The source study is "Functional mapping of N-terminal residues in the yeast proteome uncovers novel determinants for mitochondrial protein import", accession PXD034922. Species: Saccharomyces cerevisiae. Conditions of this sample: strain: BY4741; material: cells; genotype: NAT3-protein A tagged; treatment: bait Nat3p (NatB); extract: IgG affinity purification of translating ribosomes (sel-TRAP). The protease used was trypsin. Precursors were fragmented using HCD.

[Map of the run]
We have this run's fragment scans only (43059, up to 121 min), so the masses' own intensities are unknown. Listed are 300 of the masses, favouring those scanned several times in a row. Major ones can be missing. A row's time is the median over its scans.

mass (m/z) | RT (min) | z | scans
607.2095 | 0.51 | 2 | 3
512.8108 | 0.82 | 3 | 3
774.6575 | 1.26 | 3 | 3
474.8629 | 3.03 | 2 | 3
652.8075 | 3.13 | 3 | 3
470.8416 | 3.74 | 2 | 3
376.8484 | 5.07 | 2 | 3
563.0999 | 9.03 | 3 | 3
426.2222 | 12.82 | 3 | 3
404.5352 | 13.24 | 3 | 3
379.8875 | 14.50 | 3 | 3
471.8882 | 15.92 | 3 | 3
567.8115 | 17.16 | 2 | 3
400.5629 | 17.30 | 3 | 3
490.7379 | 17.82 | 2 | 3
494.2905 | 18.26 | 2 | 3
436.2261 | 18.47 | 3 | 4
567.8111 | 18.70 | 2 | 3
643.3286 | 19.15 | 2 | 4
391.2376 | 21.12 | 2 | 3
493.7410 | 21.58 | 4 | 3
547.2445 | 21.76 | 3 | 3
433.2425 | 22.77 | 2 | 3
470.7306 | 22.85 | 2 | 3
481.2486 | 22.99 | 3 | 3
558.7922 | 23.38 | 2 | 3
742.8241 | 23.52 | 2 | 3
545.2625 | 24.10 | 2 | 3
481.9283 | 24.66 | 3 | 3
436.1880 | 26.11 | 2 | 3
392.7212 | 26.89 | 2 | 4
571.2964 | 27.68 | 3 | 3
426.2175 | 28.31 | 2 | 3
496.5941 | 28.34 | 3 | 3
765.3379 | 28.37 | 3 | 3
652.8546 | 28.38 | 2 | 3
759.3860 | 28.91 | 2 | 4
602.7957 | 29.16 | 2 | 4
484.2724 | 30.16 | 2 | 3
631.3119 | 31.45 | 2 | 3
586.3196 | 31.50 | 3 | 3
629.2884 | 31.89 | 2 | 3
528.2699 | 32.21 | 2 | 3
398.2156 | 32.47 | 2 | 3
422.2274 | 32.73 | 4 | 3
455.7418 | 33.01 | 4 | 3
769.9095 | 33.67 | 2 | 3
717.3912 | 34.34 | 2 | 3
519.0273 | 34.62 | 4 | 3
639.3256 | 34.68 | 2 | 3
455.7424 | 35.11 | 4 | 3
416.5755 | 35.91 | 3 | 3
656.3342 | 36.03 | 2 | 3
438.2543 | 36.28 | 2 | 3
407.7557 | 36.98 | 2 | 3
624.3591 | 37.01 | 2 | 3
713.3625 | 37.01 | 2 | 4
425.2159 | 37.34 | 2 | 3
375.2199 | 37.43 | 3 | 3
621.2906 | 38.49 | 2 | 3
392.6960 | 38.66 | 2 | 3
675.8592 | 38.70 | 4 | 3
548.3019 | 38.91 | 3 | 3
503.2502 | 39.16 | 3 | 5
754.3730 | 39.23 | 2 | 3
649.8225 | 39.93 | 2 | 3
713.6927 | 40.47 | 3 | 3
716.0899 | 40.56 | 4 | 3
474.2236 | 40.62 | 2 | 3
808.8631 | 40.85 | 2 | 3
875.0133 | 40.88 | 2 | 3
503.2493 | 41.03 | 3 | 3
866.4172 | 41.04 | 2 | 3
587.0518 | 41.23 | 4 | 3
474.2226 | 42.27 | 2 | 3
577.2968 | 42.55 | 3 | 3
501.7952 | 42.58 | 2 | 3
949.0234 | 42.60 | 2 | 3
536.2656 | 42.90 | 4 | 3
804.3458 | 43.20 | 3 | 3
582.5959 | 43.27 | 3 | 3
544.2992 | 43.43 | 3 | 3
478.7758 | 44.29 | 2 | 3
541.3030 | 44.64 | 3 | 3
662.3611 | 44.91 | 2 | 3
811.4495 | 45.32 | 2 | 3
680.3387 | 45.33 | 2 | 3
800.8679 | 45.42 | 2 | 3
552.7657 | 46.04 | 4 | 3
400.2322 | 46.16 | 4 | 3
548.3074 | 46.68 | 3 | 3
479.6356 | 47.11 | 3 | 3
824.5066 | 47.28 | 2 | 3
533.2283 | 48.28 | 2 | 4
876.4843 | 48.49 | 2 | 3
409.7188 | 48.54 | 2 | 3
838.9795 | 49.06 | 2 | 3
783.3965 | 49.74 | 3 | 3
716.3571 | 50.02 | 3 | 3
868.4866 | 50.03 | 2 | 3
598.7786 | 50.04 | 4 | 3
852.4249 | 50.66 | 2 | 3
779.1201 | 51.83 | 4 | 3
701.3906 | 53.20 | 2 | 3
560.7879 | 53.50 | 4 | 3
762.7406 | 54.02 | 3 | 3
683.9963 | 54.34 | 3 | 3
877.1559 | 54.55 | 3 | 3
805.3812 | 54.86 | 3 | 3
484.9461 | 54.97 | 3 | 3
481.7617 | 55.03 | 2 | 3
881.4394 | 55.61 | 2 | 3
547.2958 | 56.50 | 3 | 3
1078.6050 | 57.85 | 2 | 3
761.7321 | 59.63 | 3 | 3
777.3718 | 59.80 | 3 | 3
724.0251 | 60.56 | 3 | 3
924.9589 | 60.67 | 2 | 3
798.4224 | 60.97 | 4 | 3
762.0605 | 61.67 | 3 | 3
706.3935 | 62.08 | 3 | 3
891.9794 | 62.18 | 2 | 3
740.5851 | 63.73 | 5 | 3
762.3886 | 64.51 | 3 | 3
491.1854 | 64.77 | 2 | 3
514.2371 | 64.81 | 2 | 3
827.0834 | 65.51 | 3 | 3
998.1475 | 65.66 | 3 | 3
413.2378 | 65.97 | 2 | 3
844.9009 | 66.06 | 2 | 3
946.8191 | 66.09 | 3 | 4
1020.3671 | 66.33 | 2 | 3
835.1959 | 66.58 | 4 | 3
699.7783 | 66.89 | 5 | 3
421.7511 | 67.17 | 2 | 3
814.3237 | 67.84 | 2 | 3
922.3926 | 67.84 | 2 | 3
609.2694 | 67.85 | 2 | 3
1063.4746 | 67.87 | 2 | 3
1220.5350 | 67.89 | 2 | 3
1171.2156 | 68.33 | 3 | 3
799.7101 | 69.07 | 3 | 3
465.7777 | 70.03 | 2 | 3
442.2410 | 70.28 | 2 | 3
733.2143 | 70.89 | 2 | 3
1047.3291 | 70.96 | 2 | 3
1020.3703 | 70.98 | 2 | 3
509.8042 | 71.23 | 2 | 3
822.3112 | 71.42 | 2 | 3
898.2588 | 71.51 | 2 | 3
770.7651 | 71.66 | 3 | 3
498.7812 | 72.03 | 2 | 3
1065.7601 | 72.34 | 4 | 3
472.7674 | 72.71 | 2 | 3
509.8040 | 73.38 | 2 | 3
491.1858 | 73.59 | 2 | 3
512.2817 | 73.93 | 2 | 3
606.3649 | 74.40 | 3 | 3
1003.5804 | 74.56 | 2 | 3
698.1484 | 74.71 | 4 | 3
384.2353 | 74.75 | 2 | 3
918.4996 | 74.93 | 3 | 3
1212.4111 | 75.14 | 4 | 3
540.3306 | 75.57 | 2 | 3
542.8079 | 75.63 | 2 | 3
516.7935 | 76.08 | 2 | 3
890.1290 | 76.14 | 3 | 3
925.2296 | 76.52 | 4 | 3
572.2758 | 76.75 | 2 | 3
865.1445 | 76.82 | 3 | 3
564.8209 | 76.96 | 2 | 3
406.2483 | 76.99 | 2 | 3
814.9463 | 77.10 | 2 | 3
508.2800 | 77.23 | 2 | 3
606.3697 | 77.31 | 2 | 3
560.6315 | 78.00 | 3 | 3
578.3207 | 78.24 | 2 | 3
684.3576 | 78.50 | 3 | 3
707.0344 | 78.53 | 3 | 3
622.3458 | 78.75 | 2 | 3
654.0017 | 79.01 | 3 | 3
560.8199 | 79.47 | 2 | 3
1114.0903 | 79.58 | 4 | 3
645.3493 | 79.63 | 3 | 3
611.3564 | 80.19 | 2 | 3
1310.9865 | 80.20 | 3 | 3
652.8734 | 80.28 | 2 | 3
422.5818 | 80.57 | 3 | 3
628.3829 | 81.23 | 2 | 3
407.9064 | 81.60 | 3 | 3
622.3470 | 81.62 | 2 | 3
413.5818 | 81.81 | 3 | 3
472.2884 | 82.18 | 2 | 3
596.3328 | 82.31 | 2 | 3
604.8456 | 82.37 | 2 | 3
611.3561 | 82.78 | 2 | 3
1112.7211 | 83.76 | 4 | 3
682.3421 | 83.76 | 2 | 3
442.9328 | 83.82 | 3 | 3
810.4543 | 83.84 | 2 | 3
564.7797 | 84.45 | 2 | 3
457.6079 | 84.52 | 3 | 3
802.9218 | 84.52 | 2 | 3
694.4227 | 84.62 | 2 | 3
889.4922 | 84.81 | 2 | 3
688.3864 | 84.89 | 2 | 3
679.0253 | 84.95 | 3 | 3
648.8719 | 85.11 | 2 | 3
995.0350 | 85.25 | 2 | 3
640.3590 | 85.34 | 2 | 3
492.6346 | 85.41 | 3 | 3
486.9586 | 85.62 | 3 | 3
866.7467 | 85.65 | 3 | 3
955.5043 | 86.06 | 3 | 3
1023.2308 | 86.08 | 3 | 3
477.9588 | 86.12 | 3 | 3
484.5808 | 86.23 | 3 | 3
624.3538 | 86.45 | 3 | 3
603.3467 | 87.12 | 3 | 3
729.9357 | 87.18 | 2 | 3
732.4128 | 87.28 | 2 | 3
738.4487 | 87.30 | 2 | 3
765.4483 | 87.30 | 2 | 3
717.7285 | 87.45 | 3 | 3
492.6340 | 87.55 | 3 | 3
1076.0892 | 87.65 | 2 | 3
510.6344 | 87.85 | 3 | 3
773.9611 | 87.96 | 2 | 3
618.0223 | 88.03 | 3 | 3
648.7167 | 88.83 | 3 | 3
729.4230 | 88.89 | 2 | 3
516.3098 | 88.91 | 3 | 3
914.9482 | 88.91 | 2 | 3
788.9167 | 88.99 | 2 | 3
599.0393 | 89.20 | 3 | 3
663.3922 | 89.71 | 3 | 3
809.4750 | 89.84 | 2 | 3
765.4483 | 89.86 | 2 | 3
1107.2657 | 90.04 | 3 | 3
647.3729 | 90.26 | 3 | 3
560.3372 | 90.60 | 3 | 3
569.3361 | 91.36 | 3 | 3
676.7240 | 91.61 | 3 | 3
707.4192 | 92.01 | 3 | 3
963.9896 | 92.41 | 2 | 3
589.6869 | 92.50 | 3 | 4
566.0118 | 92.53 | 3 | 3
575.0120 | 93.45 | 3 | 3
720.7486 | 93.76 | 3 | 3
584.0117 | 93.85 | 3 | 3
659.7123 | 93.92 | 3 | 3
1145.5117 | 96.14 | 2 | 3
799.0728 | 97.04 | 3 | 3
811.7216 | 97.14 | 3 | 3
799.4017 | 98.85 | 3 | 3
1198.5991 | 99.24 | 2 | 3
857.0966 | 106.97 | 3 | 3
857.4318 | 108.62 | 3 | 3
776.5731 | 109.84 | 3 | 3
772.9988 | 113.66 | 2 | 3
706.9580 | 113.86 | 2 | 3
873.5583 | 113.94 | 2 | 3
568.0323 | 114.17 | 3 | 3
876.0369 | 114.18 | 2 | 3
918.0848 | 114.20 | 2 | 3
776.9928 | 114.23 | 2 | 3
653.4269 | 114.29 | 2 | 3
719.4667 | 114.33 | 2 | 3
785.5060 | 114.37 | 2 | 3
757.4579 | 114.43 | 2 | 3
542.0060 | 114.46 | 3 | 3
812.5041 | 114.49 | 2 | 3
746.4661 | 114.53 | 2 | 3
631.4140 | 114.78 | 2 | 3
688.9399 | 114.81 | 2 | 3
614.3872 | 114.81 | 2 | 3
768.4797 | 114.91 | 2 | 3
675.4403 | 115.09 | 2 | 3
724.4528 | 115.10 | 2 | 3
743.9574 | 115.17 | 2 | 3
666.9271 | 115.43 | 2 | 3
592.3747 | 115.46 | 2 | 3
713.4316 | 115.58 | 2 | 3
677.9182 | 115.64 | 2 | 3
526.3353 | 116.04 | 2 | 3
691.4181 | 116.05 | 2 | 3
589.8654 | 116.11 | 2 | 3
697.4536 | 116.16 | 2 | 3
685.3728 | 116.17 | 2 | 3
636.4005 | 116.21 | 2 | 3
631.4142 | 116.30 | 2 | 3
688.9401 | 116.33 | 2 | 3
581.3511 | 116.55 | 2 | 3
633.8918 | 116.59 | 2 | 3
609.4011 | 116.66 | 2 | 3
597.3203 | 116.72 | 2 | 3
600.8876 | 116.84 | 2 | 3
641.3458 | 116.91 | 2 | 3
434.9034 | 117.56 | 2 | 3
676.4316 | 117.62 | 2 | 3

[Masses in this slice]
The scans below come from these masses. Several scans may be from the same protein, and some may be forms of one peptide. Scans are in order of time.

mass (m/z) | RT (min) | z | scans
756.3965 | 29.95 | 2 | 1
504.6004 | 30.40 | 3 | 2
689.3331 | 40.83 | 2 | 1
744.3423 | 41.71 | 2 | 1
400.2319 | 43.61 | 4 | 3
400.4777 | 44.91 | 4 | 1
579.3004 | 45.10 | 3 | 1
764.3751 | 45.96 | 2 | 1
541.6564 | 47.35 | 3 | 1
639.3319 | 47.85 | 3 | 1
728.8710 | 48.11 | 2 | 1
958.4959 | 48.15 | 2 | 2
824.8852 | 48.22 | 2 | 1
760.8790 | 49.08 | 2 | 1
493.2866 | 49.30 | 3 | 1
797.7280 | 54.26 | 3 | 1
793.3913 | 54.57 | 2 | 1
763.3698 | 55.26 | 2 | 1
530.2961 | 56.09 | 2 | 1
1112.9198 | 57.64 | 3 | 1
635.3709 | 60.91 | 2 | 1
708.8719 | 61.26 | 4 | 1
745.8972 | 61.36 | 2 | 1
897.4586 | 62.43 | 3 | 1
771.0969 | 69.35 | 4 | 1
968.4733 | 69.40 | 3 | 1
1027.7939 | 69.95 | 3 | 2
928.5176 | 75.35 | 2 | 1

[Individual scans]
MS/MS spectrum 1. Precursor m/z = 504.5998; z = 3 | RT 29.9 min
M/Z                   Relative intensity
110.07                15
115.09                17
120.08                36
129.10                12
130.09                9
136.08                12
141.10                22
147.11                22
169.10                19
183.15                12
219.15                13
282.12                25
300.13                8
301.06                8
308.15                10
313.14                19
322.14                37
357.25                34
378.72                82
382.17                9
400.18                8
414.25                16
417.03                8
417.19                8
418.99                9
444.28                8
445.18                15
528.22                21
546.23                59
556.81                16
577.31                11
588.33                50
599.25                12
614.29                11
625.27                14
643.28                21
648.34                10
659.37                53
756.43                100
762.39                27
First choice: SGHYTPIPAGSSPLK (confident)
What each peak is: 147.11 (y1), 357.25 (y3), 444.28 (y4), 588.33 (y6), 659.37 (y7), 756.43 (y8), 378.72 (y8 2+), 282.12 (b3), 445.18 (b4), 546.23 (b5), 643.28 (b6), 322.14 (b6 2+), 129.10 (y1-H2O), 130.09 (y1-NH3), 528.22 (b5-H2O), 625.27 (b6-H2O), 313.14 (b6-H2O 2+), 417.19 (a4), 141.10 (int. PA-CO), 169.10 (int. PA), 400.18 (int. PAGSS), 110.07 (immonium H), 136.08 (immonium Y)

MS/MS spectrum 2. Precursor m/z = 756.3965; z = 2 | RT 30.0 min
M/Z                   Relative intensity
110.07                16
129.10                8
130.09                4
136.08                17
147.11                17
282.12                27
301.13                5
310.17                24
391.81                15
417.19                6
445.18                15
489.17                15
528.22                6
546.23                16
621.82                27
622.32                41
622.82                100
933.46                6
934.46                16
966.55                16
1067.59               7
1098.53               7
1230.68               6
Same neutral mass as scan 1, in a different charge state and at about the same time. Recurring here: that scan's b3, b4, b5 and y1.
First choice: SGHYTPIPAGSSPLK (probable)
What each peak is: 147.11 (y1), 966.55 (y10), 1067.59 (y11), 1230.68 (y12), 282.12 (b3), 445.18 (b4), 546.23 (b5), 129.10 (y1-H2O), 130.09 (y1-NH3), 528.22 (b5-H2O), 417.19 (a4), 110.07 (immonium H), 136.08 (immonium Y)

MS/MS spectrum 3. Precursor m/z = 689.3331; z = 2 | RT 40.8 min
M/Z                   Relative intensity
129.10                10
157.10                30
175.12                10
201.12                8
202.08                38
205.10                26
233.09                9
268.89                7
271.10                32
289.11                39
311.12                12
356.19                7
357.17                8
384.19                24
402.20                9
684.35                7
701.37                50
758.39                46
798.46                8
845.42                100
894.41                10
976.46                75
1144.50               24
First choice: SNSLMSGPPGQFR (confident)
What each peak is: 175.12 (y1), 701.37 (y6), 758.39 (y7), 845.42 (y8), 976.46 (y9), 202.08 (b2), 289.11 (b3), 402.20 (b4), 684.35 (y6-NH3), 271.10 (b3-H2O), 384.19 (b4-H2O), 201.12 (int. SL)

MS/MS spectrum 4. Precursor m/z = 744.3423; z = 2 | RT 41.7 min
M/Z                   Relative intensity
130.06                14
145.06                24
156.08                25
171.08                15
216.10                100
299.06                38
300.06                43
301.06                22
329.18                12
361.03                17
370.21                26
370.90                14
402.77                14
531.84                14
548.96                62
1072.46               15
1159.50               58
First choice: SGALSENDNMVTLH (probable)
What each peak is: 156.08 (y1), 370.21 (y3), 1072.46 (y9), 1159.50 (y10), 145.06 (b2), 216.10 (b3), 329.18 (b4)

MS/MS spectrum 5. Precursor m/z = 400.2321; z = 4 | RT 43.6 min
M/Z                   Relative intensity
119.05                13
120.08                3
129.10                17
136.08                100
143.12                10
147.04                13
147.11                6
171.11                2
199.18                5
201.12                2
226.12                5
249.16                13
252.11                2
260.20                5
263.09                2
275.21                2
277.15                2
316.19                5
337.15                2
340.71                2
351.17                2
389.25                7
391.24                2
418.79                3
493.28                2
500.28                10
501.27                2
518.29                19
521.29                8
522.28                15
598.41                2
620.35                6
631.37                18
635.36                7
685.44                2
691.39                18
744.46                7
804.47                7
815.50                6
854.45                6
First choice: YGLNHVVALIENKK (confident)
What each peak is: 147.11 (y1), 275.21 (y2), 389.25 (y3), 518.29 (y4), 631.37 (y5), 316.19 (y5 2+), 744.46 (y6), 815.50 (y7), 854.45 (b8), 129.10 (y1-H2O), 500.28 (y4-H2O), 143.12 (int. GL-CO), 171.11 (int. GL), 252.11 (int. NH), 351.17 (int. NHV), 136.08 (immonium Y)

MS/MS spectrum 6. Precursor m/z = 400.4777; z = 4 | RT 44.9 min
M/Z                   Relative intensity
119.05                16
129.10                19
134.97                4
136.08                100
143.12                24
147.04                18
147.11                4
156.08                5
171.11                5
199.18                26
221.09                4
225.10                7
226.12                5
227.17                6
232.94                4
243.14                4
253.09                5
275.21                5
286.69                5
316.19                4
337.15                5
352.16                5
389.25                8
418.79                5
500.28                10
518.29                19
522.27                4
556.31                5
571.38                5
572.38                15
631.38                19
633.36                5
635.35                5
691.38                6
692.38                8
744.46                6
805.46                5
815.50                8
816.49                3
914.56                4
Against scan 5, the neutral mass is about 0.98 Da heavier. The peaks in common include scan 5's y1, y2, y3, y4, y5, y5 2+, y6 and y7.
First choice: YGLN(deam)HVVALIENKK (probable)
What each peak is: 147.11 (y1), 275.21 (y2), 389.25 (y3), 518.29 (y4), 631.38 (y5), 316.19 (y5 2+), 744.46 (y6), 815.50 (y7), 914.56 (y8), 633.36 (y11 2+), 221.09 (b2), 129.10 (y1-H2O), 500.28 (y4-H2O), 143.12 (int. GL-CO), 171.11 (int. GL), 199.18 (int. LI-CO), 225.10 (int. N(deam)H-CO), 227.17 (int. LI), 243.14 (int. NK), 253.09 (int. N(deam)H), 352.16 (int. N(deam)HV), 136.08 (immonium Y)

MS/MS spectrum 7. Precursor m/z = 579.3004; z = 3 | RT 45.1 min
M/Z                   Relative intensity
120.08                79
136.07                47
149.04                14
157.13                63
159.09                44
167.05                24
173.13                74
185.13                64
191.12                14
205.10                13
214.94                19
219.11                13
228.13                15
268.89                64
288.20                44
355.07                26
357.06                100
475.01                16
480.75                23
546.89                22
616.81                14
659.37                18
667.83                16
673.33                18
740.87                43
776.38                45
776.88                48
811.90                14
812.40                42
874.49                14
First choice: IAAFTNDESKLEELR (confident)
What each peak is: 288.20 (y2), 659.37 (y5), 874.49 (y7), 616.81 (y10 2+), 740.87 (y12 2+), 776.38 (y13 2+), 811.90 (y14 2+), 185.13 (b2), 157.13 (a2), 120.08 (immonium F), 776.88 (y13 2+ M+1)

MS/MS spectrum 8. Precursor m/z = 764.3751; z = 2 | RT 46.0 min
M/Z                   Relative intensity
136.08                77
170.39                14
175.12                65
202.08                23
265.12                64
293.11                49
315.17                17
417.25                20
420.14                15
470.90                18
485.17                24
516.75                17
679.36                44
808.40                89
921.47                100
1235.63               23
First choice: YESNLIEFDNKR (confident)
What each peak is: 175.12 (y1), 417.25 (y3), 679.36 (y5), 808.40 (y6), 921.47 (y7), 1235.63 (y10), 293.11 (b2), 265.12 (a2), 202.08 (int. SN), 315.17 (int. SNL), 136.08 (immonium Y)

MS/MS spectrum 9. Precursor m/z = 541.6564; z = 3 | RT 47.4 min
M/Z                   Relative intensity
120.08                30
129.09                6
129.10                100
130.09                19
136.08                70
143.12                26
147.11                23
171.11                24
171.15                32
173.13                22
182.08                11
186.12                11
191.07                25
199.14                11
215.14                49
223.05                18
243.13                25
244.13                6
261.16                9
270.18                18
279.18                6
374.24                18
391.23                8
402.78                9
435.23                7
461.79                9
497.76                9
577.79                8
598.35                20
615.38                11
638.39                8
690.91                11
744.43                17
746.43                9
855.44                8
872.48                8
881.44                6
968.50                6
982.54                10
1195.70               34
First choice: IEGKPLLQELQLNK (confident)
What each peak is: 147.11 (y1), 261.16 (y2), 374.24 (y3), 615.38 (y5), 744.43 (y6), 872.48 (y7), 1195.70 (y10), 598.35 (y10 2+), 690.91 (y12 2+), 243.13 (b2), 638.39 (b6), 129.10 (y1-H2O), 130.09 (y1-NH3), 244.13 (y2-NH3), 746.43 (y13-H2O 2+), 215.14 (a2)

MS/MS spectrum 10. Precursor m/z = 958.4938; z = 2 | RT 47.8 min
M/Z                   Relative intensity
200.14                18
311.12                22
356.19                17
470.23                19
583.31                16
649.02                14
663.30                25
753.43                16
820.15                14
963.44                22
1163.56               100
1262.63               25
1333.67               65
First choice: NLQNLAVSINSVNSNNSK (probable)
What each peak is: 663.30 (y6), 963.44 (y9), 1163.56 (y11), 1262.63 (y12), 1333.67 (y13), 356.19 (b3), 470.23 (b4), 583.31 (b5), 753.43 (b7), 200.14 (a2)

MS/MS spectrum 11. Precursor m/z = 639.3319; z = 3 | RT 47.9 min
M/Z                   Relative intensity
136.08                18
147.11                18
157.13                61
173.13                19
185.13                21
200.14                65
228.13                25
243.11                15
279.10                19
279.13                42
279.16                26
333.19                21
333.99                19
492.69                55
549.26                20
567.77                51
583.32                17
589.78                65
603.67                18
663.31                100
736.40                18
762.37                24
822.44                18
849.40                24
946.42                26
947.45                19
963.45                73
Same neutral mass as scan 10, in a different charge state and at about the same time. Shared peaks include that scan's b5, y6 and y9.
First choice: NLQNLAVSINSVNSNNSK (probable)
What each peak is: 147.11 (y1), 549.26 (y5), 663.31 (y6), 762.37 (y7), 849.40 (y8), 963.45 (y9), 228.13 (b2), 583.32 (b5), 946.42 (y9-NH3), 736.40 (b7-NH3), 822.44 (b8-H2O), 200.14 (a2), 157.13 (int. LA-CO), 185.13 (int. LA), 243.11 (int. QN)

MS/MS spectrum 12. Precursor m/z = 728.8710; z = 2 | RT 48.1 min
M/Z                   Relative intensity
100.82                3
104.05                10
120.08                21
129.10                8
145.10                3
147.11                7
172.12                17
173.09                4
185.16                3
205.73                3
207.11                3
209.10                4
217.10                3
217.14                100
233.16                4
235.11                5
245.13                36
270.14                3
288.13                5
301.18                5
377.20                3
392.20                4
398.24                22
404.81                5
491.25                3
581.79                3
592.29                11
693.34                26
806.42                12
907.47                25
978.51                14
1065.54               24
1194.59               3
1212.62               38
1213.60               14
First choice: MIFSATLTTNTEK (confident)
What each peak is: 147.11 (y1), 377.20 (y3), 491.25 (y4), 592.29 (y5), 693.34 (y6), 806.42 (y7), 907.47 (y8), 978.51 (y9), 1065.54 (y10), 1212.62 (y11), 245.13 (b2), 392.20 (b3), 129.10 (y1-H2O), 1194.59 (y11-H2O), 217.14 (a2), 145.10 (int. AT-CO), 173.09 (int. AT), 207.11 (int. FS-CO), 217.10 (int. FS-H2O), 235.11 (int. FS), 104.05 (immonium M), 120.08 (immonium F)

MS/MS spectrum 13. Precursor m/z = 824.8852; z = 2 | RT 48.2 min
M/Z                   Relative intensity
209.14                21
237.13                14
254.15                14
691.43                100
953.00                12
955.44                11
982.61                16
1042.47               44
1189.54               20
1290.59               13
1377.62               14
First choice: ASLSTFSSTFSDSPSK (probable)
What each peak is: 955.44 (y9), 1042.47 (y10), 1189.54 (y11), 1290.59 (y12), 1377.62 (y13), 254.15 (b3-H2O)

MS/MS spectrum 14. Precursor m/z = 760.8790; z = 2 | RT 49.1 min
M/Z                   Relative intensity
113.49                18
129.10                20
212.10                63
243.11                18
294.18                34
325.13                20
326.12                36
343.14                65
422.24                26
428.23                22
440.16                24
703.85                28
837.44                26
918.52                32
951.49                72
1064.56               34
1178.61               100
First choice: NPMNLNTNSLQFK (confident)
What each peak is: 294.18 (y2), 422.24 (y3), 837.44 (y7), 951.49 (y8), 1064.56 (y9), 1178.61 (y10), 703.85 (y12 2+), 212.10 (b2), 343.14 (b3), 129.10 (y1-H2O), 325.13 (b3-H2O), 326.12 (b3-NH3), 440.16 (b4-NH3)

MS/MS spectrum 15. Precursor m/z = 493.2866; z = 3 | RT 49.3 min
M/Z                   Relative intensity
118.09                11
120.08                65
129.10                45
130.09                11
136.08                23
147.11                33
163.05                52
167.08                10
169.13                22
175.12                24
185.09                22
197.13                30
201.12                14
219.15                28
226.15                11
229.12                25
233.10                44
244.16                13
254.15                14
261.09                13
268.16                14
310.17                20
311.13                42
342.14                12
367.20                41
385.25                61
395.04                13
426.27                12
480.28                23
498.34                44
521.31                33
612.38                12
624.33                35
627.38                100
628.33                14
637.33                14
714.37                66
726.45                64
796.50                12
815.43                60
First choice: none found

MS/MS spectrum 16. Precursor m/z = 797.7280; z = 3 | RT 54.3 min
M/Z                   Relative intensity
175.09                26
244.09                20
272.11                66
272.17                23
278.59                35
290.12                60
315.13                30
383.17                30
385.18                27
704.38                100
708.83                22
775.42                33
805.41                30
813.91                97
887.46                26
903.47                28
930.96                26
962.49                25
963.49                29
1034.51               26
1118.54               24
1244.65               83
First choice: AMSLQSFPNGNPLMQAPTPHPR (probable)
What each peak is: 272.17 (y2), 704.38 (y6), 775.42 (y7), 903.47 (y8), 1034.51 (y9), 1244.65 (y11), 813.91 (y15 2+), 887.46 (y16 2+), 930.96 (y17 2+), 290.12 (b3), 805.41 (y15-NH3 2+), 272.11 (b3-H2O), 385.18 (b4-H2O), 175.09 (a2), 383.17 (int. PNGN)

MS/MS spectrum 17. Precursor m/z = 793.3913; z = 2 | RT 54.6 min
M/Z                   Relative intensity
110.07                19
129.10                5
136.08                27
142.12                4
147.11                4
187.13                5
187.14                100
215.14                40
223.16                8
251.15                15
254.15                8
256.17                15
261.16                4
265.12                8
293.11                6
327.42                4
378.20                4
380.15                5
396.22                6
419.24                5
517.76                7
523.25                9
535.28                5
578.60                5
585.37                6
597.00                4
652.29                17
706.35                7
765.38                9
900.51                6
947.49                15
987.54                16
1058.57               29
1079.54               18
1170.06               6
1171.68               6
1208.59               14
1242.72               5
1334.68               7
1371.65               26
First choice: TIYESNLIEFDNK (confident)
What each peak is: 147.11 (y1), 261.16 (y2), 523.25 (y4), 652.29 (y5), 765.38 (y6), 1079.54 (y9), 1208.59 (y10), 1371.65 (y11), 215.14 (b2), 378.20 (b3), 129.10 (y1-H2O), 187.14 (a2), 265.12 (int. YE-CO), 293.11 (int. YE), 380.15 (int. YES), 136.08 (immonium Y)

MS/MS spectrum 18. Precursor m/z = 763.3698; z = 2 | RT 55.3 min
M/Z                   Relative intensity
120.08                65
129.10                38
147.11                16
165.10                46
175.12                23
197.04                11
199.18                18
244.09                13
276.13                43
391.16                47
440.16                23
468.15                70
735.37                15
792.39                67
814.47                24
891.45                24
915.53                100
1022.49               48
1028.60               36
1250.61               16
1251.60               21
First choice: FQDIMVGPQSFEK (confident)
What each peak is: 147.11 (y1), 735.37 (y6), 792.39 (y7), 891.45 (y8), 1022.49 (y9), 276.13 (b2), 391.16 (b3), 1250.61 (b11), 129.10 (y1-H2O), 244.09 (int. QD), 120.08 (immonium F), 1251.60 (b11 M+1)

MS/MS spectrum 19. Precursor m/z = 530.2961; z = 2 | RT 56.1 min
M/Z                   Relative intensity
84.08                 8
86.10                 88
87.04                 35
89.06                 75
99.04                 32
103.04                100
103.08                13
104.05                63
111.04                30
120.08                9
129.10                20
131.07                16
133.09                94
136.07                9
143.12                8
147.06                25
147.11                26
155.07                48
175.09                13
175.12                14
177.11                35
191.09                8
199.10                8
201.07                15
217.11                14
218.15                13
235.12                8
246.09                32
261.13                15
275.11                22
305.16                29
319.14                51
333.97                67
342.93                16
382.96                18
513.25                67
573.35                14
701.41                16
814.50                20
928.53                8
First choice: MNLQELLAK (confident)
What each peak is: 147.11 (y1), 218.15 (y2), 573.35 (y5), 701.41 (y6), 814.50 (y7), 928.53 (y8), 246.09 (b2), 129.10 (y1-H2O), 84.08 (immonium K-NH3), 86.10 (immonium L/I), 104.05 (immonium M)

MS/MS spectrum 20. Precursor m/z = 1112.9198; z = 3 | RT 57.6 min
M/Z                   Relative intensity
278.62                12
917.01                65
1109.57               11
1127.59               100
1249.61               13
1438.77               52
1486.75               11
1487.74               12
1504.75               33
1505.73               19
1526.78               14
First choice: YVKPMTSVANASPASPPLSPTIPETDVLQTPK (possible)
What each peak is: 1127.59 (y10), 1438.77 (y13), 917.01 (y17 2+), 1249.61 (b12), 1504.75 (b15), 1109.57 (y10-H2O), 1487.74 (b29-H2O 2+)

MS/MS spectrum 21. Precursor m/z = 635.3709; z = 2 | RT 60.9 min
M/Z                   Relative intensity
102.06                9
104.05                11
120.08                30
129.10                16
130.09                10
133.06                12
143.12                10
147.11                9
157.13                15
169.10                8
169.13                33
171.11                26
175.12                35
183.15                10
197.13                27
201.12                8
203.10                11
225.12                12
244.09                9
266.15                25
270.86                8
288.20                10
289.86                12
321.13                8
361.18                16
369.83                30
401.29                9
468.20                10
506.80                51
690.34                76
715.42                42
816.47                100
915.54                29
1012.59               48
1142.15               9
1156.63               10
First choice: LGSPVTWQLLR (confident)
What each peak is: 175.12 (y1), 288.20 (y2), 401.29 (y3), 715.42 (y5), 816.47 (y6), 915.54 (y7), 1012.59 (y8), 506.80 (y8 2+), 171.11 (b2), 143.12 (a2), 169.13 (int. PV-CO), 197.13 (int. PV), 201.12 (int. VT)

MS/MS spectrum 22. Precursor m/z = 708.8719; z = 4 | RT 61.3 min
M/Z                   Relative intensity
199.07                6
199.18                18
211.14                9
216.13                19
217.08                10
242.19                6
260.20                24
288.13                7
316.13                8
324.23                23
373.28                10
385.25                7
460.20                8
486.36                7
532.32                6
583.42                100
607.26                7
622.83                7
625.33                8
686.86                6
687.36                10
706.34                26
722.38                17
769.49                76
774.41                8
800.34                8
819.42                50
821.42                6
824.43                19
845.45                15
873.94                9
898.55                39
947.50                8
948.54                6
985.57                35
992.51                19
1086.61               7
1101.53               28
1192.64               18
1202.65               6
First choice: SKEDFVIKPEAAGASTDTSEWPLLLK (confident)
What each peak is: 260.20 (y2), 373.28 (y3), 486.36 (y4), 583.42 (y5), 769.49 (y6), 385.25 (y6 2+), 898.55 (y7), 985.57 (y8), 1086.61 (y9), 216.13 (b2), 460.20 (b4), 607.26 (b5), 706.34 (b6), 819.42 (b7), 622.83 (b11 2+), 686.86 (b13 2+), 722.38 (b14 2+), 873.94 (b17 2+), 242.19 (y2-H2O), 821.42 (y16-H2O 2+), 199.07 (int. TD-H2O), 211.14 (int. PL), 217.08 (int. TD), 288.13 (int. EW-CO), 316.13 (int. EW), 324.23 (int. PLL), 687.36 (b13 2+ M+1)

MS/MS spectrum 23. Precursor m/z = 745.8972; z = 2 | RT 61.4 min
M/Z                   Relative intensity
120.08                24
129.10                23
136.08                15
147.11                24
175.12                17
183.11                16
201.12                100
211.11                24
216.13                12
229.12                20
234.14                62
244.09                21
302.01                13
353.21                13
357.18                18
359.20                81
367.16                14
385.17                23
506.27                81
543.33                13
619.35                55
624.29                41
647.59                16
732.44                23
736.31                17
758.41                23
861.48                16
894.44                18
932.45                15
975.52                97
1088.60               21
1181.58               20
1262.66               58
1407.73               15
First choice: EVSSINEIIFPSR (confident)
What each peak is: 175.12 (y1), 359.20 (y3), 506.27 (y4), 619.35 (y5), 732.44 (y6), 861.48 (y7), 975.52 (y8), 1088.60 (y9), 1262.66 (y11), 229.12 (b2), 211.11 (b2-H2O), 385.17 (b4-H2O), 201.12 (a2), 244.09 (int. NE), 357.18 (int. INE), 120.08 (immonium F)

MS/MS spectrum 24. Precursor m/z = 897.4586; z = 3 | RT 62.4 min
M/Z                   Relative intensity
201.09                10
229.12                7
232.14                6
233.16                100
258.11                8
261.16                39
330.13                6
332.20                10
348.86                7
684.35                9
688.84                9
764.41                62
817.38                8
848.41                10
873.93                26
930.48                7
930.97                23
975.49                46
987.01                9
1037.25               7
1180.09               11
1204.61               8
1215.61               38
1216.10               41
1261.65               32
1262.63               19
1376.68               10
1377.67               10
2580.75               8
First choice: FIAEEQLLLQEN(deam)GTKPSSMELVGR (probable)
What each peak is: 232.14 (y2), 975.49 (y9), 1261.65 (y12), 1376.68 (y13), 688.84 (y13 2+), 873.93 (y16 2+), 930.48 (y17 2+), 987.01 (y18 2+), 1180.09 (y21 2+), 1215.61 (y22 2+), 261.16 (b2), 332.20 (b3), 233.16 (a2), 201.09 (int. AE), 258.11 (int. EQ), 330.13 (int. AEE), 1377.67 (y13 M+1)

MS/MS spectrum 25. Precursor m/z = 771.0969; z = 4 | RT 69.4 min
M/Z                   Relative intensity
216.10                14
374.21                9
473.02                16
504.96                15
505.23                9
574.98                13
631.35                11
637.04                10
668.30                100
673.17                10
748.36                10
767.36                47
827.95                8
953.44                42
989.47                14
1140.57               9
First choice: SGALSENDNMVTLHDVMDAQWVYDNTR (possible)
What each peak is: 505.23 (y4), 668.30 (y5), 767.36 (y6), 953.44 (y7), 216.10 (b3)

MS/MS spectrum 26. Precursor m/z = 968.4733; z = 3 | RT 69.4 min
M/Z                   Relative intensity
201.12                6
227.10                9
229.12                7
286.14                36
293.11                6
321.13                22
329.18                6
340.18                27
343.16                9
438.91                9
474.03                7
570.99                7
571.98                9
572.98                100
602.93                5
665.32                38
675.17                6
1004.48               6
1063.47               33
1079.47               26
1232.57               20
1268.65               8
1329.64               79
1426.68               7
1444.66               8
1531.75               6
First choice: GIDINDITQVINYDPPMSSQQYVHR (possible)
What each peak is: 1004.48 (y8), 1232.57 (y10), 1329.64 (y11), 665.32 (y11 2+), 1444.66 (y12), 286.14 (b3), 329.18 (int. TQV), 343.16 (int. DIN)

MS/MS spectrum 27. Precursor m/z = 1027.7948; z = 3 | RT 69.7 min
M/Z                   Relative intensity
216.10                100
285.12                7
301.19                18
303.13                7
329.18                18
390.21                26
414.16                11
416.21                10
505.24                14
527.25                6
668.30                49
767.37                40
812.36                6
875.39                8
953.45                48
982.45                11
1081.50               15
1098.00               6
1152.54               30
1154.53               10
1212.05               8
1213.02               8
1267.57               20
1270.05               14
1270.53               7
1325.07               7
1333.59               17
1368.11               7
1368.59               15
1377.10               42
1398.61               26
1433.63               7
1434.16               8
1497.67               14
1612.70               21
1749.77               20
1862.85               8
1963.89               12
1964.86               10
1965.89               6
Against scan 4, this peptide measures about 1593.69 Da heavier. The peaks in common include that scan's b3 and b4. Moved by the same mass: that scan's y1 to 1749.77 (y14 here), y3 to 1963.89 (y16 here).
First choice: SGALSENDNMVTLHDVMDAQWVYDNTR (confident)
What each peak is: 390.21 (y3), 505.24 (y4), 668.30 (y5), 767.37 (y6), 953.45 (y7), 1081.50 (y8), 1152.54 (y9), 1267.57 (y10), 1398.61 (y11), 1497.67 (y12), 1612.70 (y13), 1749.77 (y14), 875.39 (y14 2+), 1862.85 (y15), 1963.89 (y16), 982.45 (y16 2+), 1154.53 (y19 2+), 1212.05 (y20 2+), 1333.59 (y22 2+), 1377.10 (y23 2+), 1433.63 (y24 2+), 216.10 (b3), 329.18 (b4), 416.21 (b5), 1325.07 (y22-NH3 2+), 1368.59 (y23-NH3 2+), 527.25 (b6-H2O), 301.19 (a4)

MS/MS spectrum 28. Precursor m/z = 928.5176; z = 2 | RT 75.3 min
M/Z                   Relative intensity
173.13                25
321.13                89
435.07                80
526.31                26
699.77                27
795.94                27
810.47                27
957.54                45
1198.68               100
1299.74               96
First choice: SLENLTGALFQRPPLIS (probable)
What each peak is: 526.31 (y5), 810.47 (y7), 957.54 (y8), 1198.68 (y11), 1299.74 (y12), 173.13 (a2)

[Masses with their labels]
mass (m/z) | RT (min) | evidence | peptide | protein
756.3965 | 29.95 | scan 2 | SGHYTPIPAGSSPLK | CBF5
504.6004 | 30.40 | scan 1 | SGHYTPIPAGSSPLK | CBF5
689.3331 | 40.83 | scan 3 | SNSLMSGPPGQFR | YMR124W
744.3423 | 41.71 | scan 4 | SGALSENDNMVTLH | CBF5
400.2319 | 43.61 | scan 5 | YGLNHVVALIENKK | RPL8A
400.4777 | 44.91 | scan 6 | YGLN(deam)HVVALIENKK | RPL8A
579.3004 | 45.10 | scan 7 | IAAFTNDESKLEELR | MRPL1
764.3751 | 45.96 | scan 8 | YESNLIEFDNKR | CBF5
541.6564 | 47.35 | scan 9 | IEGKPLLQELQLNK | RBS1
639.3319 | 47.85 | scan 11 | NLQNLAVSINSVNSNNSK | DBP6
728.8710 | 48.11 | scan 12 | MIFSATLTTNTEK | DBP6
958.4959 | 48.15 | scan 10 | NLQNLAVSINSVNSNNSK | DBP6
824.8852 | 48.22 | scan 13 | ASLSTFSSTFSDSPSK | YMR124W
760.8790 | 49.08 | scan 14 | NPMNLNTNSLQFK | DBP6
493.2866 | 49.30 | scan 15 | unknown | -
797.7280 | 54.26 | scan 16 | AMSLQSFPNGNPLMQAPTPHPR | YMR124W
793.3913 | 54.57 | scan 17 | TIYESNLIEFDNK | CBF5
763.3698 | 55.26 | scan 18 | FQDIMVGPQSFEK | FPK1
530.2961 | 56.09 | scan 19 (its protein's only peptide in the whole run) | MNLQELLAK | MSC2 (rests on one peptide)
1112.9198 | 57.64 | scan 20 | YVKPMTSVANASPASPPLSPTIPETDVLQTPK (uncertain) | FPK1, if the peptide is right
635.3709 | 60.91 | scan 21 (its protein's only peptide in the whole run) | LGSPVTWQLLR | DBR1 (rests on one peptide)
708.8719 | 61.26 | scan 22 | SKEDFVIKPEAAGASTDTSEWPLLLK | CBF5
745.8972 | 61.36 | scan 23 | EVSSINEIIFPSR | YML119W
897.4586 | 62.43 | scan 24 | FIAEEQLLLQEN(deam)GTKPSSMELVGR | YMR124W
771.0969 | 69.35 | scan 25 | SGALSENDNMVTLHDVMDAQWVYDNTR (uncertain) | CBF5, if the peptide is right
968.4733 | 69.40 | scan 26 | GIDINDITQVINYDPPMSSQQYVHR (uncertain) | DBP6, if the peptide is right
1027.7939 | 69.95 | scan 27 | SGALSENDNMVTLHDVMDAQWVYDNTR | CBF5
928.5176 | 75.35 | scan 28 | SLENLTGALFQRPPLIS | CBF5

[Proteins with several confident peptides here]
- Scans 1, 2, 4, 8, 17, 22, 27 and 28: 7 peptides of H/ACA ribonucleoprotein complex subunit CBF5 (CBF5, P33322). These scans cover residues 2-27, 36-50, 142-158, 168-181 and 221-247 of its 483 residues. Scan 25 may belong here too.
- Scans 3, 13, 16 and 24: 4 peptides of Uncharacterized protein YMR124W (YMR124W, P39523). These scans cover residues 260-281, 295-307, 574-589 and 897-920 of its 943 residues.
- Scans 10, 11, 12 and 14: 3 peptides of ATP-dependent RNA helicase DBP6 (DBP6, P53734). These scans cover residues 142-154, 377-389 and 483-500 of its 629 residues. Scan 26 may belong here too.